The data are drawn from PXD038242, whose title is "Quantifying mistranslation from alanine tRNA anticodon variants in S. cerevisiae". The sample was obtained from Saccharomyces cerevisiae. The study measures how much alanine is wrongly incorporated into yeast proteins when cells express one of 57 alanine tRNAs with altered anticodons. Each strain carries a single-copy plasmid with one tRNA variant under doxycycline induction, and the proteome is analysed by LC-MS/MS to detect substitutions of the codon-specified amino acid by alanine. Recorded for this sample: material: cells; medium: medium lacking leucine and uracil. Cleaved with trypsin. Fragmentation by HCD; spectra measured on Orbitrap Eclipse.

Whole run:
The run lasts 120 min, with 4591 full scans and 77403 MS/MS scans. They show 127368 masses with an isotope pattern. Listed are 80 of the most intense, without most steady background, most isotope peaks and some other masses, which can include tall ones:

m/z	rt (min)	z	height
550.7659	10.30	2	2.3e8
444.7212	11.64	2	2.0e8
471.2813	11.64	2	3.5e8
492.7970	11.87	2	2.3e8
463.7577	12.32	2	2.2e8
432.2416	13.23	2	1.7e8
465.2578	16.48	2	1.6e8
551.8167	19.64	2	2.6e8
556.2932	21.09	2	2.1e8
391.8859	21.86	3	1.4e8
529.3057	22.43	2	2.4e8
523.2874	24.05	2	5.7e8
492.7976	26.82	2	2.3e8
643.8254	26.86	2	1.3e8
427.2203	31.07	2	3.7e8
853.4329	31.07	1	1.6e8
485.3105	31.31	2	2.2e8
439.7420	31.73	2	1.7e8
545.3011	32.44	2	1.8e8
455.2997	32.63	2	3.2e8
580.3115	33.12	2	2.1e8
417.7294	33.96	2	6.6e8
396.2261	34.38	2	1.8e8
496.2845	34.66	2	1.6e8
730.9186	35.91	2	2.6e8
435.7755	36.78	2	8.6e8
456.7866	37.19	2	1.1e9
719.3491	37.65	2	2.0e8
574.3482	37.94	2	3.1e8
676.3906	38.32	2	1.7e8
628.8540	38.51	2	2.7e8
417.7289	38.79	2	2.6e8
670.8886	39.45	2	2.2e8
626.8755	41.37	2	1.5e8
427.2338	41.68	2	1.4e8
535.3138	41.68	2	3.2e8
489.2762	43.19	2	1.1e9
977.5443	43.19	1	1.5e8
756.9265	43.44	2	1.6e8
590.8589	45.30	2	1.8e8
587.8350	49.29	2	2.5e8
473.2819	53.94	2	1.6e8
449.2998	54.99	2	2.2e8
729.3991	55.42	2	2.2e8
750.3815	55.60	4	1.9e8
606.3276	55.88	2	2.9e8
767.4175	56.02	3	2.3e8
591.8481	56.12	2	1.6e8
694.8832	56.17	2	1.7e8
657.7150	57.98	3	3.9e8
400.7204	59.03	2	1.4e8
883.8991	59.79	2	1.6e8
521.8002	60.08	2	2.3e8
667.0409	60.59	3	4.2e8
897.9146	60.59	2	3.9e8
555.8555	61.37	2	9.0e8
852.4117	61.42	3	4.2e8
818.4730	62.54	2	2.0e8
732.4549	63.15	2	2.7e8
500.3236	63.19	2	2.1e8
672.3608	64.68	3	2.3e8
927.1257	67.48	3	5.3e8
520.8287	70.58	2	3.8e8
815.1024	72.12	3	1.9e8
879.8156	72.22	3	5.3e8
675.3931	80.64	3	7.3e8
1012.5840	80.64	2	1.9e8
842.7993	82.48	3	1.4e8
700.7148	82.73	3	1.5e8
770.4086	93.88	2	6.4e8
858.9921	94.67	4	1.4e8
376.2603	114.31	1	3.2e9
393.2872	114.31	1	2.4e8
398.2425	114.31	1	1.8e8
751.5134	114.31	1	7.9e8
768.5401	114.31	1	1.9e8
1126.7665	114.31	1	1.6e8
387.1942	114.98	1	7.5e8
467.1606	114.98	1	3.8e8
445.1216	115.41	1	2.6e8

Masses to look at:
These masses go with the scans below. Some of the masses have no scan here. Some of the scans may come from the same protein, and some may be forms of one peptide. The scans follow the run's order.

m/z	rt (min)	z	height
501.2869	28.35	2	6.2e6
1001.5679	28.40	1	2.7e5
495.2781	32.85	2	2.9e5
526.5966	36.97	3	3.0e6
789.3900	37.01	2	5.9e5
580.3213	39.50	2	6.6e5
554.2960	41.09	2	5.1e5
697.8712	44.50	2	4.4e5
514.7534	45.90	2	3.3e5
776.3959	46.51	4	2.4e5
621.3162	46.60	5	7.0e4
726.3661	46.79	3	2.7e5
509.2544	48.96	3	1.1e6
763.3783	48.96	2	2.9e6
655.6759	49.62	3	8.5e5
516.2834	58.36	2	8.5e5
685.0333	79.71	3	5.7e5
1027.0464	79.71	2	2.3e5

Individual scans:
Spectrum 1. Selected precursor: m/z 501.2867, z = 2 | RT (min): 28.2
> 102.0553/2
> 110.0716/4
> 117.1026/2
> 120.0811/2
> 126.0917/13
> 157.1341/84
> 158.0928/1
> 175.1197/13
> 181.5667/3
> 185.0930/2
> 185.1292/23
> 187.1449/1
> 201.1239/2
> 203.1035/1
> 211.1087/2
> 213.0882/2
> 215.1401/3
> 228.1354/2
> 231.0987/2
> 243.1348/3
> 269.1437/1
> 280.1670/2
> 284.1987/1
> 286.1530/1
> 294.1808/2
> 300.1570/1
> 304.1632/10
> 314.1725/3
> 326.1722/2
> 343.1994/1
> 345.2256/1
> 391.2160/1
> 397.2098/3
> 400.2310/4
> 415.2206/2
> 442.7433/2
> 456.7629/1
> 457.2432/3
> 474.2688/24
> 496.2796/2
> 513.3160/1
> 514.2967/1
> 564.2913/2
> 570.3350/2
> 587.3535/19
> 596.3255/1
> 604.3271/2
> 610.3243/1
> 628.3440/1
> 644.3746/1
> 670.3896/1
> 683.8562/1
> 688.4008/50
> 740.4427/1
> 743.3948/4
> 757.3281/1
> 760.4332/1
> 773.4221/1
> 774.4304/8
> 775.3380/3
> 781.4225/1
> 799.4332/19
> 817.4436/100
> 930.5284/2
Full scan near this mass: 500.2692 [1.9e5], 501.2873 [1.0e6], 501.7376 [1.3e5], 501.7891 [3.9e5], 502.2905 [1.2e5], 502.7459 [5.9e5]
Assignments: y1+ +R = 175.1197 | y2+ +E = 304.1632 | y3+ +K(ac) = 474.2688 | y4+ +L = 587.3535 | y4++ = 294.1808 | y5+ +T = 688.4008 | y6+ +E = 817.4436 | y7+ +I = 930.5284 | b2+ +AI = 185.1292 | b3+ +E = 314.1725 | b4+ +T = 415.2206 | y1-NH3+ = 158.0928 | y2-H2O+ = 286.1530 | y3-NH3+ = 457.2432 | y5-H2O+ = 670.3896 | y6-H2O+ = 799.4332 | y7-H2O++ = 456.7629 | b4-H2O+ = 397.2098 | a2+ = 157.1341 | int TL-CO = 187.1449 | int ET-CO = 203.1035 | int ET-H2O = 213.0882 | int TL = 215.1401 | int ET = 231.0987 | int IE = 243.1348 | int LK(ac) = 284.1987 | int K(ac)E = 300.1570 | immonium E = 102.0553 | immonium K(ac)-NH3 = 126.0917
Leading candidate: AIETLK(ac)ER
Est. probability: 0.98

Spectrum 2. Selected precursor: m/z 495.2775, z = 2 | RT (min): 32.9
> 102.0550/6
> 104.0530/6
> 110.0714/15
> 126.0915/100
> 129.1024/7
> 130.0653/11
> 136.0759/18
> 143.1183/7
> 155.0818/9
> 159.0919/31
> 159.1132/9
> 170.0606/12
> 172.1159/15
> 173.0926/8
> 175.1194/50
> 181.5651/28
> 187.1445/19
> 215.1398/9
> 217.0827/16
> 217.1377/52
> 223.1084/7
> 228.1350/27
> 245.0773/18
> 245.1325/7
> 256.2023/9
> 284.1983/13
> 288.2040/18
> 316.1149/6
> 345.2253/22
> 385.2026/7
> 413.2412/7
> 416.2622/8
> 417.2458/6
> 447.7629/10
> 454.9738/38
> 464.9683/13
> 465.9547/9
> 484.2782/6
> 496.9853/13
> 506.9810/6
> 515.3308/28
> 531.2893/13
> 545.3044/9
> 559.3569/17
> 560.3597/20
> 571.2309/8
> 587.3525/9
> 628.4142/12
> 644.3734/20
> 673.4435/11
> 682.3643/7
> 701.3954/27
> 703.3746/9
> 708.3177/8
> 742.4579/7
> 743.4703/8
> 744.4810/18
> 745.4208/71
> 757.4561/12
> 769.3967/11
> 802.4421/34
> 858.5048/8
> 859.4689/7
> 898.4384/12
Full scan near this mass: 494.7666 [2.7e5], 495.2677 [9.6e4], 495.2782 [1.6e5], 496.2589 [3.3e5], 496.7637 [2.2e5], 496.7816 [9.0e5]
Assignments: y1+ +R = 175.1194 | y2+ +L = 288.2040 | y3+ +E = 417.2458 | y4+ +K(ac) = 587.3525 | y5+ +G = 644.3734 | y6+ +T = 745.4208 | y7+ +I = 858.5048 | b2+ +MI = 245.1325 | a2+ = 217.1377 | int K(ac)EL = 413.2412 | immonium E = 102.0550 | immonium M = 104.0530 | immonium K(ac)-NH3 = 126.0915 | immonium K(ac) = 143.1183
Leading candidate: MITGK(ac)ELR
Est. probability: 0.99

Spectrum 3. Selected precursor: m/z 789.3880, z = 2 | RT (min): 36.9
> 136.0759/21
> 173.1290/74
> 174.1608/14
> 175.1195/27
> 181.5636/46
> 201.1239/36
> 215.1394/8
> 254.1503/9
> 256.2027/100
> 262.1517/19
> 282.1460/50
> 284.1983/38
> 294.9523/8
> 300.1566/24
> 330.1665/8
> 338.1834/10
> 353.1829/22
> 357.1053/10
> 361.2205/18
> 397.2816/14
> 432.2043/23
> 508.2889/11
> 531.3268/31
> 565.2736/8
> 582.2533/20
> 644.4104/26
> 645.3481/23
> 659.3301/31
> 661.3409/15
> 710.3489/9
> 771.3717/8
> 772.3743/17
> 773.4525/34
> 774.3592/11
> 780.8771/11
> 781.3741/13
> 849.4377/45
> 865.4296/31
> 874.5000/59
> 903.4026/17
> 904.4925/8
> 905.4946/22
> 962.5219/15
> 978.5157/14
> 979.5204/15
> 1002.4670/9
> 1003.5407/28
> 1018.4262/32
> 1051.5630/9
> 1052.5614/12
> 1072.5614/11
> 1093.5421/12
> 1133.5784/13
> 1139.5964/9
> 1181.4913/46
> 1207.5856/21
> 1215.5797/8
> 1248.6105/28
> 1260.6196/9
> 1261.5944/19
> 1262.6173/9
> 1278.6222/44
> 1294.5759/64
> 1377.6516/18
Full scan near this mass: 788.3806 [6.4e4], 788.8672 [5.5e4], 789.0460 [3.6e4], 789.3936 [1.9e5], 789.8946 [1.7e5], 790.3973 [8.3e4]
Assignments: y1+ +R = 175.1195 | y3+ +PC(cam) = 432.2043 | y5+ +GK(ac) = 659.3301 | y6+ +D = 774.3592 | y7+ +E = 903.4026 | y8+ +D = 1018.4262 | y9+ +Y = 1181.4913 | y10+ +I = 1294.5759 | b2+ +K(ac)I = 284.1983 | b3+ +I = 397.2816 | b9-NH3++ = 565.2736 | a2+ = 256.2027 | prec-NH3++ = 780.8771 | immonium Y = 136.0759 | prec-NH3++ isotope = 781.3741
Leading candidate: K(ac)IIYDEDGK(ac)PC(cam)R
Est. probability: 0.90

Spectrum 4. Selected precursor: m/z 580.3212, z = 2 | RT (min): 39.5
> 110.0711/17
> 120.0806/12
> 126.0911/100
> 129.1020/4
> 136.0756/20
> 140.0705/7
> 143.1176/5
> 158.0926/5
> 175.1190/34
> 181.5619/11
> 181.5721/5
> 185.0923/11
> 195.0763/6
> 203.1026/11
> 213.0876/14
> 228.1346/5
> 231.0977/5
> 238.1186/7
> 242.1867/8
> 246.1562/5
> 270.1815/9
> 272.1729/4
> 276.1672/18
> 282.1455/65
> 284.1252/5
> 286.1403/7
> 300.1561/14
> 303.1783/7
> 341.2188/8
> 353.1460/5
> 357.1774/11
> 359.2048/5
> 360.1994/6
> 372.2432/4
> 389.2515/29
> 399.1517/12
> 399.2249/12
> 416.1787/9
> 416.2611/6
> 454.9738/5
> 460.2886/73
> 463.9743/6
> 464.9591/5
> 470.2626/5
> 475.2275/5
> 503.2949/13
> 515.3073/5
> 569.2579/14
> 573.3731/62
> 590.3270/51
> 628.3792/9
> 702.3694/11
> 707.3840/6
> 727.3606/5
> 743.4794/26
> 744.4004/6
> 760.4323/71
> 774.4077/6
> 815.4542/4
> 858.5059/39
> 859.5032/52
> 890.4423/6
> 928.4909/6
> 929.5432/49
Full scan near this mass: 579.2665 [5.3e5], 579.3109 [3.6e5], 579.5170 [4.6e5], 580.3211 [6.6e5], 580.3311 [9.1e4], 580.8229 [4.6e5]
Assignments: y1+ +R = 175.1190 | y2+ +T = 276.1672 | y3+ +L = 389.2515 | y4+ +A = 460.2886 | y5+ +L = 573.3731 | y6+ +K(ac) = 743.4794 | y6++ = 372.2432 | y7+ +D = 858.5059 | y8+ +A = 929.5432 | b2+ +ET = 231.0977 | y1-NH3+ = 158.0926 | b2-H2O+ = 213.0876 | b3-H2O+ = 284.1252 | b4-H2O+ = 399.1517 | b5-H2O+ = 569.2579 | a2+ = 203.1026 | int ADK(ac) = 357.1774 | int DK(ac)L = 399.2249 | int ADK(ac)L = 470.2626 | immonium K(ac)-NH3 = 126.0911 | immonium K(ac) = 143.1176
Leading candidate: ETADK(ac)LALTR
Est. probability: 0.99

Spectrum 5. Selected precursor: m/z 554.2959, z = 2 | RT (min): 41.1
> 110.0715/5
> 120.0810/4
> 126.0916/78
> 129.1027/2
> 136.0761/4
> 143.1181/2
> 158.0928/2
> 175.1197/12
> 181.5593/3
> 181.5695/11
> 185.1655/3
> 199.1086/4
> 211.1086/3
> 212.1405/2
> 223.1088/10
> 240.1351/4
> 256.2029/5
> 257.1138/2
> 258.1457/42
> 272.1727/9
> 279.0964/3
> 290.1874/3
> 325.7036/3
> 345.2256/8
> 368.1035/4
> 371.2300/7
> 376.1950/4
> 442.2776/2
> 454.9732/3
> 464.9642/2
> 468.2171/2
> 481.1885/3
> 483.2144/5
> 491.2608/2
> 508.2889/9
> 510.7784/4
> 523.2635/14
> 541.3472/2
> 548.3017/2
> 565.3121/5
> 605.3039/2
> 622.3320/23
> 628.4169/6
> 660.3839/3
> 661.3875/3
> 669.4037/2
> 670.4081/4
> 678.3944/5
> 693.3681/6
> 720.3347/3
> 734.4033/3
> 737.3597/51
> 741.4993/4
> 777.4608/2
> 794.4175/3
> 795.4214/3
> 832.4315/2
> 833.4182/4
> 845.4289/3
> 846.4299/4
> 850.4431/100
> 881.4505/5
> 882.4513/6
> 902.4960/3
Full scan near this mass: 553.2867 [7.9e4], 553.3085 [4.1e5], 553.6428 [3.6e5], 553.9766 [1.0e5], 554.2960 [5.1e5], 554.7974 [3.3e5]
Assignments: y1+ +R = 175.1197 | y3+ +GL = 345.2256 | y4+ +Y = 508.2889 | y5+ +N = 622.3320 | y6+ +D = 737.3597 | y7+ +L = 850.4431 | y8++ +K(ac) = 510.7784 | b2+ +SK(ac) = 258.1457 | b3+ +L = 371.2300 | y1-NH3+ = 158.0928 | y4-NH3+ = 491.2608 | y5-NH3+ = 605.3039 | y6-NH3+ = 720.3347 | y7-H2O+ = 832.4315 | y7-NH3+ = 833.4182 | b2-H2O+ = 240.1351 | immonium K(ac)-NH3 = 126.0916 | immonium Y = 136.0761 | immonium K(ac) = 143.1181
Leading candidate: SK(ac)LDNYGLR
Est. probability: 0.99

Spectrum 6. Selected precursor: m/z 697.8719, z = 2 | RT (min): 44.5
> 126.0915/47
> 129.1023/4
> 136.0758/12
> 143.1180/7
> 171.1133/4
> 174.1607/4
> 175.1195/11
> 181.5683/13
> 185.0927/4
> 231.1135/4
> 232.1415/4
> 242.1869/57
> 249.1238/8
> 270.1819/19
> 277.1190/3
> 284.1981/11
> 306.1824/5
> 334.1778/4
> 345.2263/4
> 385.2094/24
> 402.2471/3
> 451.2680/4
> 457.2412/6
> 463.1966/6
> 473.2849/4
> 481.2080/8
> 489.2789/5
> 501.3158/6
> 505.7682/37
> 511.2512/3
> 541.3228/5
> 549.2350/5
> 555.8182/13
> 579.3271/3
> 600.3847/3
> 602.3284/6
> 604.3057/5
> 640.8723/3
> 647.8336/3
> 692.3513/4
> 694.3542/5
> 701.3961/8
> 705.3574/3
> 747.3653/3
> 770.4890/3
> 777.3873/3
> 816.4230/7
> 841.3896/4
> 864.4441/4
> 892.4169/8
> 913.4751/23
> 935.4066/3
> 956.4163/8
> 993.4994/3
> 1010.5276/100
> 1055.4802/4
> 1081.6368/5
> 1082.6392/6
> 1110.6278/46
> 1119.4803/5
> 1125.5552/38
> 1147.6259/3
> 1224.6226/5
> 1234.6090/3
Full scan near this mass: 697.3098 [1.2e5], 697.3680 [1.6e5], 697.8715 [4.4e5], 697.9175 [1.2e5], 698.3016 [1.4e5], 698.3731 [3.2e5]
Assignments: y1+ +R = 175.1195 | y2+ +G = 232.1415 | y3+ +L = 345.2263 | y4+ +Q = 473.2849 | y5+ +E = 602.3284 | y6+ +V = 701.3961 | y7+ +D = 816.4230 | y8+ +P = 913.4751 | y8++ = 457.2412 | y9+ +P = 1010.5276 | y9++ = 505.7682 | y10+ +D = 1125.5552 | y11+ +V = 1224.6226 | b2+ +K(ac)V = 270.1819 | b3+ +D = 385.2094 | y9-NH3+ = 993.4994 | y11-NH3++ = 604.3057 | a1+ = 143.1180 | a2+ = 242.1869 | int LG = 171.1133 | immonium K(ac)-NH3 = 126.0915
Leading candidate: K(ac)VDPPDVEQLGR
Est. probability: 0.99
Probably co-isolated: EFYDM(ox)DQYIR/2 at m/z 698.30, with b2+ = 277.1190 | y3+ = 451.2680 | y4+ = 579.3271 | y5+ = 694.3542 | y6+ = 841.3896 | y7+ = 956.4163 | y8+ = 1119.4803

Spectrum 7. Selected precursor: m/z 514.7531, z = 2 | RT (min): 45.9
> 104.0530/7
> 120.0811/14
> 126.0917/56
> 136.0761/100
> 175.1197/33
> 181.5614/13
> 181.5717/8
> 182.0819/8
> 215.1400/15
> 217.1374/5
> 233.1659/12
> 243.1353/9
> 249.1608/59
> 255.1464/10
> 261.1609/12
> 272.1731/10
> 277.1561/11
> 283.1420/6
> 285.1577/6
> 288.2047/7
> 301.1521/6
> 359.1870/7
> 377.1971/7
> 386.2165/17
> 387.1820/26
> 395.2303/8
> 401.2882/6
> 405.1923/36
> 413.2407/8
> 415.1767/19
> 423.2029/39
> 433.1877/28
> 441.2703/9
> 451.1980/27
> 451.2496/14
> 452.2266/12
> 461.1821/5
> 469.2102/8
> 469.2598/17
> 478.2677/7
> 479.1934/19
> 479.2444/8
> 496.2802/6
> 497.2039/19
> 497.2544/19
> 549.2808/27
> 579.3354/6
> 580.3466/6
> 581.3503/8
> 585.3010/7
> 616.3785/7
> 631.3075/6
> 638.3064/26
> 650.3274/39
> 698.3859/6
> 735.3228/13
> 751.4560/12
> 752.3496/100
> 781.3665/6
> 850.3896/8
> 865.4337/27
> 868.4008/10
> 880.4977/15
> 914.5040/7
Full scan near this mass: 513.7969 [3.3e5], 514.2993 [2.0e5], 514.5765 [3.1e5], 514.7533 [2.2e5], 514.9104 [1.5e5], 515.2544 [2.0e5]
Assignments: y1+ +R = 175.1197 | y3+ +NY = 452.2266 | y4+ +W = 638.3064 | y5+ +N = 752.3496 | y6+ +L = 865.4337 | b2+ +YL = 277.1561 | y5-NH3+ = 735.3228 | a2+ = 249.1608 | int NWN = 415.1767 | immonium Y = 136.0761
Leading candidate: YLNWNYR
Est. probability: 0.99

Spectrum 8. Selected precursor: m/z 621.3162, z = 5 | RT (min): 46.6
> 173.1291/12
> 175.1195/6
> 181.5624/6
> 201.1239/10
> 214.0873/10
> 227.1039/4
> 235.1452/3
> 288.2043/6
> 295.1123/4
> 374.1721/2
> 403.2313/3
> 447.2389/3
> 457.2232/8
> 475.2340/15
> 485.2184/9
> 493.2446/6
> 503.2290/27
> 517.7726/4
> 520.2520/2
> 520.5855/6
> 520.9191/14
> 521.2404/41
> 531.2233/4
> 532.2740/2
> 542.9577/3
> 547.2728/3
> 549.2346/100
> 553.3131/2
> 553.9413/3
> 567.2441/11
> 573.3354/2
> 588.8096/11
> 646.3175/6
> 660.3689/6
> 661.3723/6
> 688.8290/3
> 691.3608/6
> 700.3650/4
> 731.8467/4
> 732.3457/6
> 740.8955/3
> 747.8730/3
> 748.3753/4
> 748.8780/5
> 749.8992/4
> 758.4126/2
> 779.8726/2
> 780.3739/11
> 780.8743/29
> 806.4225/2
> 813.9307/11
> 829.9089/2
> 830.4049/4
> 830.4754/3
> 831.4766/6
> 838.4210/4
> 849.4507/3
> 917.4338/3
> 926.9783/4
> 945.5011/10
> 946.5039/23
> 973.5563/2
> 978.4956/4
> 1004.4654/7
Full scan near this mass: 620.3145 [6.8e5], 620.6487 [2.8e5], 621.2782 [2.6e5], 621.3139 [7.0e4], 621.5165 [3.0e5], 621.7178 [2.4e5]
Assignments: y1+ +R = 175.1195 | y2+ +I = 288.2043 | y3+ +D = 403.2313 | y4+ +E = 532.2740 | y5+ +N = 646.3175 | y8+ +GDV = 917.4338 | y9+ +S = 1004.4654 | b12++ = 700.3650 | b13++ +V = 749.8992 | b14++ +Q = 813.9307 | b14+++ = 542.9577 | b16++ +PE = 926.9783 | b12-H2O++ = 691.3608 | b13-H2O++ = 740.8955
Leading candidate: K(ac)IFHQHGIHSATVQPEFVSGDVNEDIR
Est. probability: 0.90

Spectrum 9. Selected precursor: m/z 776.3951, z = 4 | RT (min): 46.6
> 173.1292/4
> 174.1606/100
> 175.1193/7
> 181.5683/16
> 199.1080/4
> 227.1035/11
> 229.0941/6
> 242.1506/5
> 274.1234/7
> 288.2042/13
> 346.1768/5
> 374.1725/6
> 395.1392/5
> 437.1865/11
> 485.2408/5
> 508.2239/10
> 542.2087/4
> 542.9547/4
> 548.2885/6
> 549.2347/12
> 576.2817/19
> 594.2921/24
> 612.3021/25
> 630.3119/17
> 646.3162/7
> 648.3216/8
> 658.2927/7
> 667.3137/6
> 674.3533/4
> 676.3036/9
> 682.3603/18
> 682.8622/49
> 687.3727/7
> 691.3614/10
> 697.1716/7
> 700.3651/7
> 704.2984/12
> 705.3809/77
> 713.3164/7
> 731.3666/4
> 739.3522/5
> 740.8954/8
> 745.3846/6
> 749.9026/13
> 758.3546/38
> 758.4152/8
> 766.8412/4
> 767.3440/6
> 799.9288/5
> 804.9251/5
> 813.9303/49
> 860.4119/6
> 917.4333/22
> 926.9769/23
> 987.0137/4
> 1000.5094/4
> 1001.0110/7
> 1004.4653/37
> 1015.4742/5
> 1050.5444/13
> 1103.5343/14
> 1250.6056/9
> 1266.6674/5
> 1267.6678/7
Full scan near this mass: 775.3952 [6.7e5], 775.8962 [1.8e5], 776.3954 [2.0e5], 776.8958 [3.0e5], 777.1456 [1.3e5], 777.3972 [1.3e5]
The same neutral mass as scan 8, at another charge and at about the same time. Shared peaks include that scan's b14++, b14+++, b16++, y1+, y2+, y5+, y8+ and y9+.
Assignments: y1+ +R = 175.1193 | y2+ +I = 288.2042 | y5+ +NED = 646.3162 | y6+ +V = 745.3846 | y7+ +D = 860.4119 | y8+ +G = 917.4333 | y9+ +S = 1004.4653 | y10+ +V = 1103.5343 | y11+ +F = 1250.6056 | b12++ = 700.3651 | b13++ +V = 749.9026 | b14++ +Q = 813.9303 | b14+++ = 542.9547 | b16++ +PE = 926.9769 | b17++ +F = 1000.5094 | b12-H2O++ = 691.3614 | b13-H2O++ = 740.8954 | b14-H2O++ = 804.9251 | int PEF = 374.1725 | b17++ isotope = 1001.0110
Leading candidate: K(ac)IFHQHGIHSATVQPEFVSGDVNEDIR
Est. probability: 0.90

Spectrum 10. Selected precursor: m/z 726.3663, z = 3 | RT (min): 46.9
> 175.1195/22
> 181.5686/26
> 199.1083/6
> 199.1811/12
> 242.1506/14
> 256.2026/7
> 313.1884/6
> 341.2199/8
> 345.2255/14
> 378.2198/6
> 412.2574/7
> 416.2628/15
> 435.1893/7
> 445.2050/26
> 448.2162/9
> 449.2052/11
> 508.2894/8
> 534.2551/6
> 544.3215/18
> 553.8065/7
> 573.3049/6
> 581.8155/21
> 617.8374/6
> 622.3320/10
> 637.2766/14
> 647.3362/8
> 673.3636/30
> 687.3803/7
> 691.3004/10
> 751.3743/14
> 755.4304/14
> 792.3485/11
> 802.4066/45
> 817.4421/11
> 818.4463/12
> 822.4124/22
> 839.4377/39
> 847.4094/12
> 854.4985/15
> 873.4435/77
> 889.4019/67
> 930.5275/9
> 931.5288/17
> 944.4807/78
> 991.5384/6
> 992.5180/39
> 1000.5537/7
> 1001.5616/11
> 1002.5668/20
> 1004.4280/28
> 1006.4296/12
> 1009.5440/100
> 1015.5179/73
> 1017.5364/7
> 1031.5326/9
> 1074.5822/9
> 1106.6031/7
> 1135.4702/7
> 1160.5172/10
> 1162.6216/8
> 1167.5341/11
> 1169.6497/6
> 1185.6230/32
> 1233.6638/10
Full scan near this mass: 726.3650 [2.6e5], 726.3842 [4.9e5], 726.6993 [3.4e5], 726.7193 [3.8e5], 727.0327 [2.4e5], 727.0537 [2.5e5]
Assignments: y1+ +R = 175.1195 | y4+ +SGE = 448.2162 | y6+ +NE = 691.3004 | y7+ +T = 792.3485 | y8+ +P = 889.4019 | y8++ = 445.2050 | y9+ +D = 1004.4280 | y11+ +GV = 1160.5172 | b6+ = 755.4304 | b6++ = 378.2198 | b7+ +V = 854.4985 | b9+ +YG = 1074.5822
Leading candidate: LTK(ac)K(ac)AEVYGVDPTNESGER
Est. probability: 0.60

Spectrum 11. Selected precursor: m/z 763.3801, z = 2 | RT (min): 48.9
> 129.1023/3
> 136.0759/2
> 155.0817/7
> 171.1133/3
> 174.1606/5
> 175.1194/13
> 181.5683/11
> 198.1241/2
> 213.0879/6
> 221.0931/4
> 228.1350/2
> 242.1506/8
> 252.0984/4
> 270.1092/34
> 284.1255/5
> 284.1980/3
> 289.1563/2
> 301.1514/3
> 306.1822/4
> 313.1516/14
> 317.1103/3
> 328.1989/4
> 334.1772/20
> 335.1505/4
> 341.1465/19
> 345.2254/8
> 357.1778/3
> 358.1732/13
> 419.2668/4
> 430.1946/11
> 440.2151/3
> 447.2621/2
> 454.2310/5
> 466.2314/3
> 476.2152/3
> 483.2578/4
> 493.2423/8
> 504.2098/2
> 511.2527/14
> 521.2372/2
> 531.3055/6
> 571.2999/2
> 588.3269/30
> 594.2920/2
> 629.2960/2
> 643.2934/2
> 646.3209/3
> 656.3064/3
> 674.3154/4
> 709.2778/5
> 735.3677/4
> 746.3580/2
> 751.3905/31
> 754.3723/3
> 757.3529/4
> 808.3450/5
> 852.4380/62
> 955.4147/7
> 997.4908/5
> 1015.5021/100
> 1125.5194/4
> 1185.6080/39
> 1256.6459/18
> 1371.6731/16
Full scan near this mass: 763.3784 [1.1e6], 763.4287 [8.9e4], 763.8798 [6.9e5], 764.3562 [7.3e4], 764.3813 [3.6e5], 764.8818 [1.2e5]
Assignments: y1+ +R = 175.1194 | y2+ +K(ac) = 345.2254 | y3+ +W = 531.3055 | y4+ +G = 588.3269 | y5+ +Y = 751.3905 | y6+ +T = 852.4380 | y7+ +Y = 1015.5021 | y8+ +K(ac) = 1185.6080 | y9+ +A = 1256.6459 | y10+ +D = 1371.6731 | b2+ +GP = 155.0817 | b3+ +D = 270.1092 | b4+ +A = 341.1465 | b5+ +K(ac) = 511.2527 | b6+ +Y = 674.3154 | y2-NH3+ = 328.1989 | y4-NH3+ = 571.2999 | y7-H2O+ = 997.4908 | b3-H2O+ = 252.0984 | b5-H2O+ = 493.2423 | b6-H2O+ = 656.3064 | b7-H2O+ = 757.3529 | a4+ = 313.1516 | a5+ = 483.2578 | a6+ = 646.3209 | prec-H2O++ = 754.3723 | int PD = 213.0879 | int YG = 221.0931 | int AK(ac) = 242.1506 | int PDA = 284.1255 | int K(ac)Y-CO = 306.1822 | int K(ac)Y = 334.1772 | int DAK(ac) = 357.1778 | int PDAK(ac) = 454.2310 | immonium Y = 136.0759
Leading candidate: GPDAK(ac)YTYGWK(ac)R
Est. probability: 0.90

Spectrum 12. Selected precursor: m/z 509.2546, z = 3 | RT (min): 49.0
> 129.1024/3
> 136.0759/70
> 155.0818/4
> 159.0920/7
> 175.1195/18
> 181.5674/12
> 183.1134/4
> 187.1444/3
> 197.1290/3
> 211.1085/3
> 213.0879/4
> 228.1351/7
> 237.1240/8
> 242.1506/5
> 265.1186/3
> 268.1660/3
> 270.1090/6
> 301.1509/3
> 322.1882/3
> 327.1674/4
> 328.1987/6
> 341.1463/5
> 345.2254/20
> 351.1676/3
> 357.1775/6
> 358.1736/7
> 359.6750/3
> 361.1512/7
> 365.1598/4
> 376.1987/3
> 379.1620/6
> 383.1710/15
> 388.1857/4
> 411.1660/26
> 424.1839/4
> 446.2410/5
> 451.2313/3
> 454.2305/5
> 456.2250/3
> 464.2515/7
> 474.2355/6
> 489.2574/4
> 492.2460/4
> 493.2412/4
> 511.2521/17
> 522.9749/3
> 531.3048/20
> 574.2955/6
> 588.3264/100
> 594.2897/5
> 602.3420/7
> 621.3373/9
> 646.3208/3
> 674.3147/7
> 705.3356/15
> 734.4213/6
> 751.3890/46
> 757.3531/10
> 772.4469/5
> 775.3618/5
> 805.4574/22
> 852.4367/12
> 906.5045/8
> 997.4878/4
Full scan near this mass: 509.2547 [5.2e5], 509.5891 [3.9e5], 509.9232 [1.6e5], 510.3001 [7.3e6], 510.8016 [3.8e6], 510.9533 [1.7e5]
The same neutral mass as scan 11, at another charge and at about the same time. Recurring here: that scan's b5+, b6+, y1+, y2+, y3+, y4+, y5+ and y6+.
Assignments: y1+ +R = 175.1195 | y2+ +K(ac) = 345.2254 | y3+ +W = 531.3048 | y4+ +G = 588.3264 | y5+ +Y = 751.3890 | y5++ = 376.1987 | y6+ +T = 852.4367 | b2+ +GP = 155.0818 | b3+ +D = 270.1090 | b4+ +A = 341.1463 | b5+ +K(ac) = 511.2521 | b6+ +Y = 674.3147 | b7+ +T = 775.3618 | b7++ = 388.1857 | y2-NH3+ = 328.1987 | y7-H2O+ = 997.4878 | b5-H2O+ = 493.2412 | b7-H2O+ = 757.3531 | a6+ = 646.3208 | int PD = 213.0879 | int YT-CO = 237.1240 | int AK(ac) = 242.1506 | int YT = 265.1186 | int DAK(ac) = 357.1775 | int PDAK(ac) = 454.2305 | immonium Y = 136.0759 | immonium W = 159.0920
Leading candidate: GPDAK(ac)YTYGWK(ac)R
Est. probability: 0.90

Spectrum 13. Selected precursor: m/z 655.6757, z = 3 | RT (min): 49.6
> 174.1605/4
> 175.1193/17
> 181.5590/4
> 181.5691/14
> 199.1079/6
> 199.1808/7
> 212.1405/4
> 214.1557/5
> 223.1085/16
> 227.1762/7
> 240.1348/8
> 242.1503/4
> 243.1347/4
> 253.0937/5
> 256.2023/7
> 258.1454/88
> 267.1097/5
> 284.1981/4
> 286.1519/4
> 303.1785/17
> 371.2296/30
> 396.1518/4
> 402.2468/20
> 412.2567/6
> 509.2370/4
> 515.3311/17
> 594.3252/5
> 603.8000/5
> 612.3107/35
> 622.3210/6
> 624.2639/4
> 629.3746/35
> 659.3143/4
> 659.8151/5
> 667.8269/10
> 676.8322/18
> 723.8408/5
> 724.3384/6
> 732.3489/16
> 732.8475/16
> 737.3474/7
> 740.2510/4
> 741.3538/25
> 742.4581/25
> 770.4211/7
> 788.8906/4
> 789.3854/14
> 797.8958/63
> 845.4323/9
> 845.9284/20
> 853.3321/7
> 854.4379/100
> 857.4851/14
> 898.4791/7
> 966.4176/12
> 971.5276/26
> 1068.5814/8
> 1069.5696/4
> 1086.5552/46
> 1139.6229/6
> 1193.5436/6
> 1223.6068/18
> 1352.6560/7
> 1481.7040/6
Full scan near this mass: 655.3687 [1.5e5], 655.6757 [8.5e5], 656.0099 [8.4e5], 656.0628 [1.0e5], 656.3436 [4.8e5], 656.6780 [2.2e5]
Assignments: y1+ +R = 175.1193 | y2+ +Q = 303.1785 | y3+ +V = 402.2468 | y4+ +L = 515.3311 | y5+ +N = 629.3746 | y6+ +L = 742.4581 | y7+ +D = 857.4851 | y8+ +N = 971.5276 | y9+ +D = 1086.5552 | y10+ +H = 1223.6068 | y10++ = 612.3107 | y11+ +E = 1352.6560 | y11++ = 676.8322 | y12+ +E = 1481.7040 | y12++ = 741.3538 | y13++ +L = 797.8958 | y14++ +L = 854.4379 | b2+ +SK(ac) = 258.1454 | b3+ +L = 371.2296 | y2-NH3+ = 286.1519 | y10-NH3++ = 603.8000 | y11-H2O++ = 667.8269 | y12-H2O++ = 732.3489 | y12-NH3++ = 732.8475 | y13-H2O++ = 788.8906 | y13-NH3++ = 789.3854 | y14-H2O++ = 845.4323 | y14-NH3++ = 845.9284 | b2-H2O+ = 240.1348 | b11-H2O++ = 659.8151 | int LL-CO = 199.1808 | int LL = 227.1762 | int LE = 243.1347 | int HD = 253.0937 | int K(ac)L-CO = 256.2023 | int EH = 267.1097 | int K(ac)L = 284.1981 | int EEH = 396.1518 | int LEEH = 509.2370
Leading candidate: SK(ac)LLEEHDNDLNLVQR
Est. probability: 0.99

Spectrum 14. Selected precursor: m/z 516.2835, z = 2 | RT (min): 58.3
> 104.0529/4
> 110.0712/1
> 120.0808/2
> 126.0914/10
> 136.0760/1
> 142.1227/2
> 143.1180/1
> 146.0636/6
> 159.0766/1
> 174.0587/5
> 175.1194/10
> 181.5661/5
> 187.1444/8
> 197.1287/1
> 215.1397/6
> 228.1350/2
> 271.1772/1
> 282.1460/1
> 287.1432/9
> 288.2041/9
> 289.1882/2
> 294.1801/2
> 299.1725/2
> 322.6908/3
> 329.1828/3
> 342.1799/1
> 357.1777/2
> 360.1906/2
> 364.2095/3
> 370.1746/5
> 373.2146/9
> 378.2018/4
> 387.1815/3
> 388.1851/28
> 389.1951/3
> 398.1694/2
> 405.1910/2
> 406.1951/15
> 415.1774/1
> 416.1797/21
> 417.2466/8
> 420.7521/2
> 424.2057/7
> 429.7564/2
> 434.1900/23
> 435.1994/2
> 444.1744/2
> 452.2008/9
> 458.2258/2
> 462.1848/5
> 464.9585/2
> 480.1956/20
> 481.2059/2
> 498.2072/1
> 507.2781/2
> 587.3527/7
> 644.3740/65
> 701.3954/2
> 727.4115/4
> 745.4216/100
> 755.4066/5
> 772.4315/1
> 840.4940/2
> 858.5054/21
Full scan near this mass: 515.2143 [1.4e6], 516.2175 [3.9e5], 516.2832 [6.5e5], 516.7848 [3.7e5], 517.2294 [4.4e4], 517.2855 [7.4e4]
Relative to scan 2, the neutral mass is about 42.01 Da heavier. The peaks in common include scan 2's y1+, y2+, y3+, y4+, y5+, y6+ and y7+. Shifted by that mass: scan 2's b2+ to 287.1432.
Assignments: y1+ +R = 175.1194 | y2+ +L = 288.2041 | y3+ +E = 417.2466 | y4+ +K(ac) = 587.3527 | y4++ = 294.1801 | y5+ +G = 644.3740 | y5++ = 322.6908 | y6+ +T = 745.4216 | y6++ = 373.2146 | y7+ +I = 858.5054 | y7++ = 429.7564 | b1+ +(ac)-M = 174.0587 | b2+ +I = 287.1432 | y2-NH3+ = 271.1772 | y6-H2O+ = 727.4115 | y6-H2O++ = 364.2095 | y7-H2O+ = 840.4940 | y7-H2O++ = 420.7521 | a1+ = 146.0636 | prec-H2O++ = 507.2781 | int TG = 159.0766 | int IT-CO = 187.1444 | int IT-H2O = 197.1287 | int IT = 215.1397 | int GK(ac) = 228.1350 | int TGK(ac) = 329.1828 | int GK(ac)E = 357.1777 | int TGK(ac)E = 458.2258 | immonium M = 104.0529 | immonium K(ac)-NH3 = 126.0914 | immonium K(ac) = 143.1180
Leading candidate: (ac)-MITGK(ac)ELR
Est. probability: 0.99

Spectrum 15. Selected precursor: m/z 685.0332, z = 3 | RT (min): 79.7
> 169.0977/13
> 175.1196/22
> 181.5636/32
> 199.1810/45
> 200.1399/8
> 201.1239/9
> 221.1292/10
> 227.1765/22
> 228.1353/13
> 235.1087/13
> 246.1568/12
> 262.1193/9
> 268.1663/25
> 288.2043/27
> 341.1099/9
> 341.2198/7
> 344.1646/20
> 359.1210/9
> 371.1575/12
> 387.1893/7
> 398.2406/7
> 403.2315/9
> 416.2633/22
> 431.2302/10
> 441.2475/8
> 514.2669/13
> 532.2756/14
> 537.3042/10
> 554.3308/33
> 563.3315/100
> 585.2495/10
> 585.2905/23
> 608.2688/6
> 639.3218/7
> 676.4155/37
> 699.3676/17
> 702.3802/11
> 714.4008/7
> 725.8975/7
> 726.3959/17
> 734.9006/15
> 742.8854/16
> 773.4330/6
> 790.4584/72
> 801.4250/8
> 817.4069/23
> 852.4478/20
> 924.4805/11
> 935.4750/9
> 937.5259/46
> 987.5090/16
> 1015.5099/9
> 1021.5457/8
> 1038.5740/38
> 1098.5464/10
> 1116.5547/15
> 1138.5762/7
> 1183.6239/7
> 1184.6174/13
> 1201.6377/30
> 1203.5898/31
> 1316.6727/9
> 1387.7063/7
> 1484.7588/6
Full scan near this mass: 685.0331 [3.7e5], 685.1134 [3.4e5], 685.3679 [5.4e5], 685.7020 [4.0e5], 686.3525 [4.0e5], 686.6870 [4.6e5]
Assignments: y1+ +R = 175.1196 | y2+ +A = 246.1568 | y3+ +K(ac) = 416.2633 | y4+ +F = 563.3315 | y5+ +I = 676.4155 | y6+ +N = 790.4584 | y7+ +F = 937.5259 | y8+ +T = 1038.5740 | y9+ +Y = 1201.6377 | y11++ +PK(ac) = 734.9006 | b2+ +II = 227.1765 | b5+ +END = 585.2905 | b7+ +PK(ac) = 852.4478 | b8+ +Y = 1015.5099 | b9+ +T = 1116.5547 | y6-NH3+ = 773.4330 | y8-NH3+ = 1021.5457 | y9-H2O+ = 1183.6239 | y9-NH3+ = 1184.6174 | y11-H2O++ = 725.8975 | y11-NH3++ = 726.3959 | b9-H2O+ = 1098.5464 | a2+ = 199.1810 | int NI-CO = 200.1399 | int NI = 228.1353 | int FN = 262.1193 | int PK(ac) = 268.1663 | int END-H2O = 341.1099 | int END = 359.1210 | int PK(ac)Y = 431.2302 | int PK(ac)YT = 532.2756
Leading candidate: IIENDPK(ac)YTFNIFK(ac)AR
Est. probability: 0.90

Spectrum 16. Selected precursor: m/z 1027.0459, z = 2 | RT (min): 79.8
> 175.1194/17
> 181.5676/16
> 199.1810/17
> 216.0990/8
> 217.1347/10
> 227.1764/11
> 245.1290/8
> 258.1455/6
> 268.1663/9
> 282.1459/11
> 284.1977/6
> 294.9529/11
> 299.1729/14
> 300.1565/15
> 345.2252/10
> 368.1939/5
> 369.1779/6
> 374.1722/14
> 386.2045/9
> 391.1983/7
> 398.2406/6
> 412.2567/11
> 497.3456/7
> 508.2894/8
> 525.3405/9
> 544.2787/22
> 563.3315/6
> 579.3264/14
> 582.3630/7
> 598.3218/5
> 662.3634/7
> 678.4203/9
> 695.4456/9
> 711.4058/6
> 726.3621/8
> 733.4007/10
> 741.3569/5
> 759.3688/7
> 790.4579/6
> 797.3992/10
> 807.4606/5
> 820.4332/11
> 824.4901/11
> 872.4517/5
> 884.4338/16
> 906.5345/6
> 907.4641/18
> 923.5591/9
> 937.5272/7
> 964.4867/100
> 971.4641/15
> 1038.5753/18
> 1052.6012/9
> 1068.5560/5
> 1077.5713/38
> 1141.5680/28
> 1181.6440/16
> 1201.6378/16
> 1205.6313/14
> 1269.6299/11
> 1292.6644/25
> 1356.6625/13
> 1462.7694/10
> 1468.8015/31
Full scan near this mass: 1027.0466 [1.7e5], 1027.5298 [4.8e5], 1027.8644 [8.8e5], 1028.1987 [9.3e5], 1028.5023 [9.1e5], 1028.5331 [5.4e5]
The same neutral mass as scan 15, in a different charge state and at about the same time. Recurring here: that scan's b2+, y1+, y4+, y6+, y7+, y8+ and y9+.
Assignments: y1+ +R = 175.1194 | y4+ +FK(ac)A = 563.3315 | y6+ +NI = 790.4579 | y7+ +F = 937.5272 | y8+ +T = 1038.5753 | y9+ +Y = 1201.6378 | y11+ +PK(ac) = 1468.8015 | b2+ +II = 227.1764 | a2+ = 199.1810
Leading candidate: IIENDPK(ac)YTFNIFK(ac)AR
Est. probability: 0.90

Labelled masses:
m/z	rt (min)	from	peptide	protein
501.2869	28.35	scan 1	AIETLK(ac)ER	YGR054W
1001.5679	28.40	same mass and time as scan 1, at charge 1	AIETLK(ac)ER	YGR054W
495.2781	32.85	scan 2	MITGK(ac)ELR	ZRC1
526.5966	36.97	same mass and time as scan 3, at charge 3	K(ac)IIYDEDGK(ac)PC(cam)R	ERV1
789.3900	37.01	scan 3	K(ac)IIYDEDGK(ac)PC(cam)R	ERV1
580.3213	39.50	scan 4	ETADK(ac)LALTR	QDR2
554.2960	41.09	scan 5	SK(ac)LDNYGLR	YGR054W
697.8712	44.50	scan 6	K(ac)VDPPDVEQLGR	ERV1
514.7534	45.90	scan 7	YLNWNYR	QDR2
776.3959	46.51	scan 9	K(ac)IFHQHGIHSATVQPEFVSGDVNEDIR	ZRC1
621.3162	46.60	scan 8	K(ac)IFHQHGIHSATVQPEFVSGDVNEDIR	ZRC1
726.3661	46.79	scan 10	LTK(ac)K(ac)AEVYGVDPTNESGER (uncertain)	ARO7, if the peptide is right
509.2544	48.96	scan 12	GPDAK(ac)YTYGWK(ac)R	ZRC1
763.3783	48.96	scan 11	GPDAK(ac)YTYGWK(ac)R	ZRC1
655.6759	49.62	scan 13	SK(ac)LLEEHDNDLNLVQR	QDR2
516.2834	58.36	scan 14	(ac)-MITGK(ac)ELR	ZRC1
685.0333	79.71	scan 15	IIENDPK(ac)YTFNIFK(ac)AR	QDR2
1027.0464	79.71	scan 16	IIENDPK(ac)YTFNIFK(ac)AR	QDR2

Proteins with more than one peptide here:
- Scans 1 and 5: 2 peptides of Eukaryotic translation initiation factor 2A (YGR054W, P53235). These scans cover residues 139-147 and 602-609 of its 642 residues.
- Scans 2, 8, 9, 11, 12 and 14: 3 peptides of Vacuolar zinc transporter ZRC1 (ZRC1, P20107). These scans cover residues 1-8, 63-74 and 357-383 of its 442 residues.
- Scans 3 and 6: 2 peptides of Mitochondrial FAD-linked sulfhydryl oxidase ERV1 (ERV1, P27882). These scans cover residues 20-31 and 81-92 of its 189 residues.
- Scans 4, 7, 13, 15 and 16: 4 peptides of Quinidine resistance protein 2 (QDR2, P40474). These scans cover residues 28-37, 358-364 and 379-410 of its 542 residues.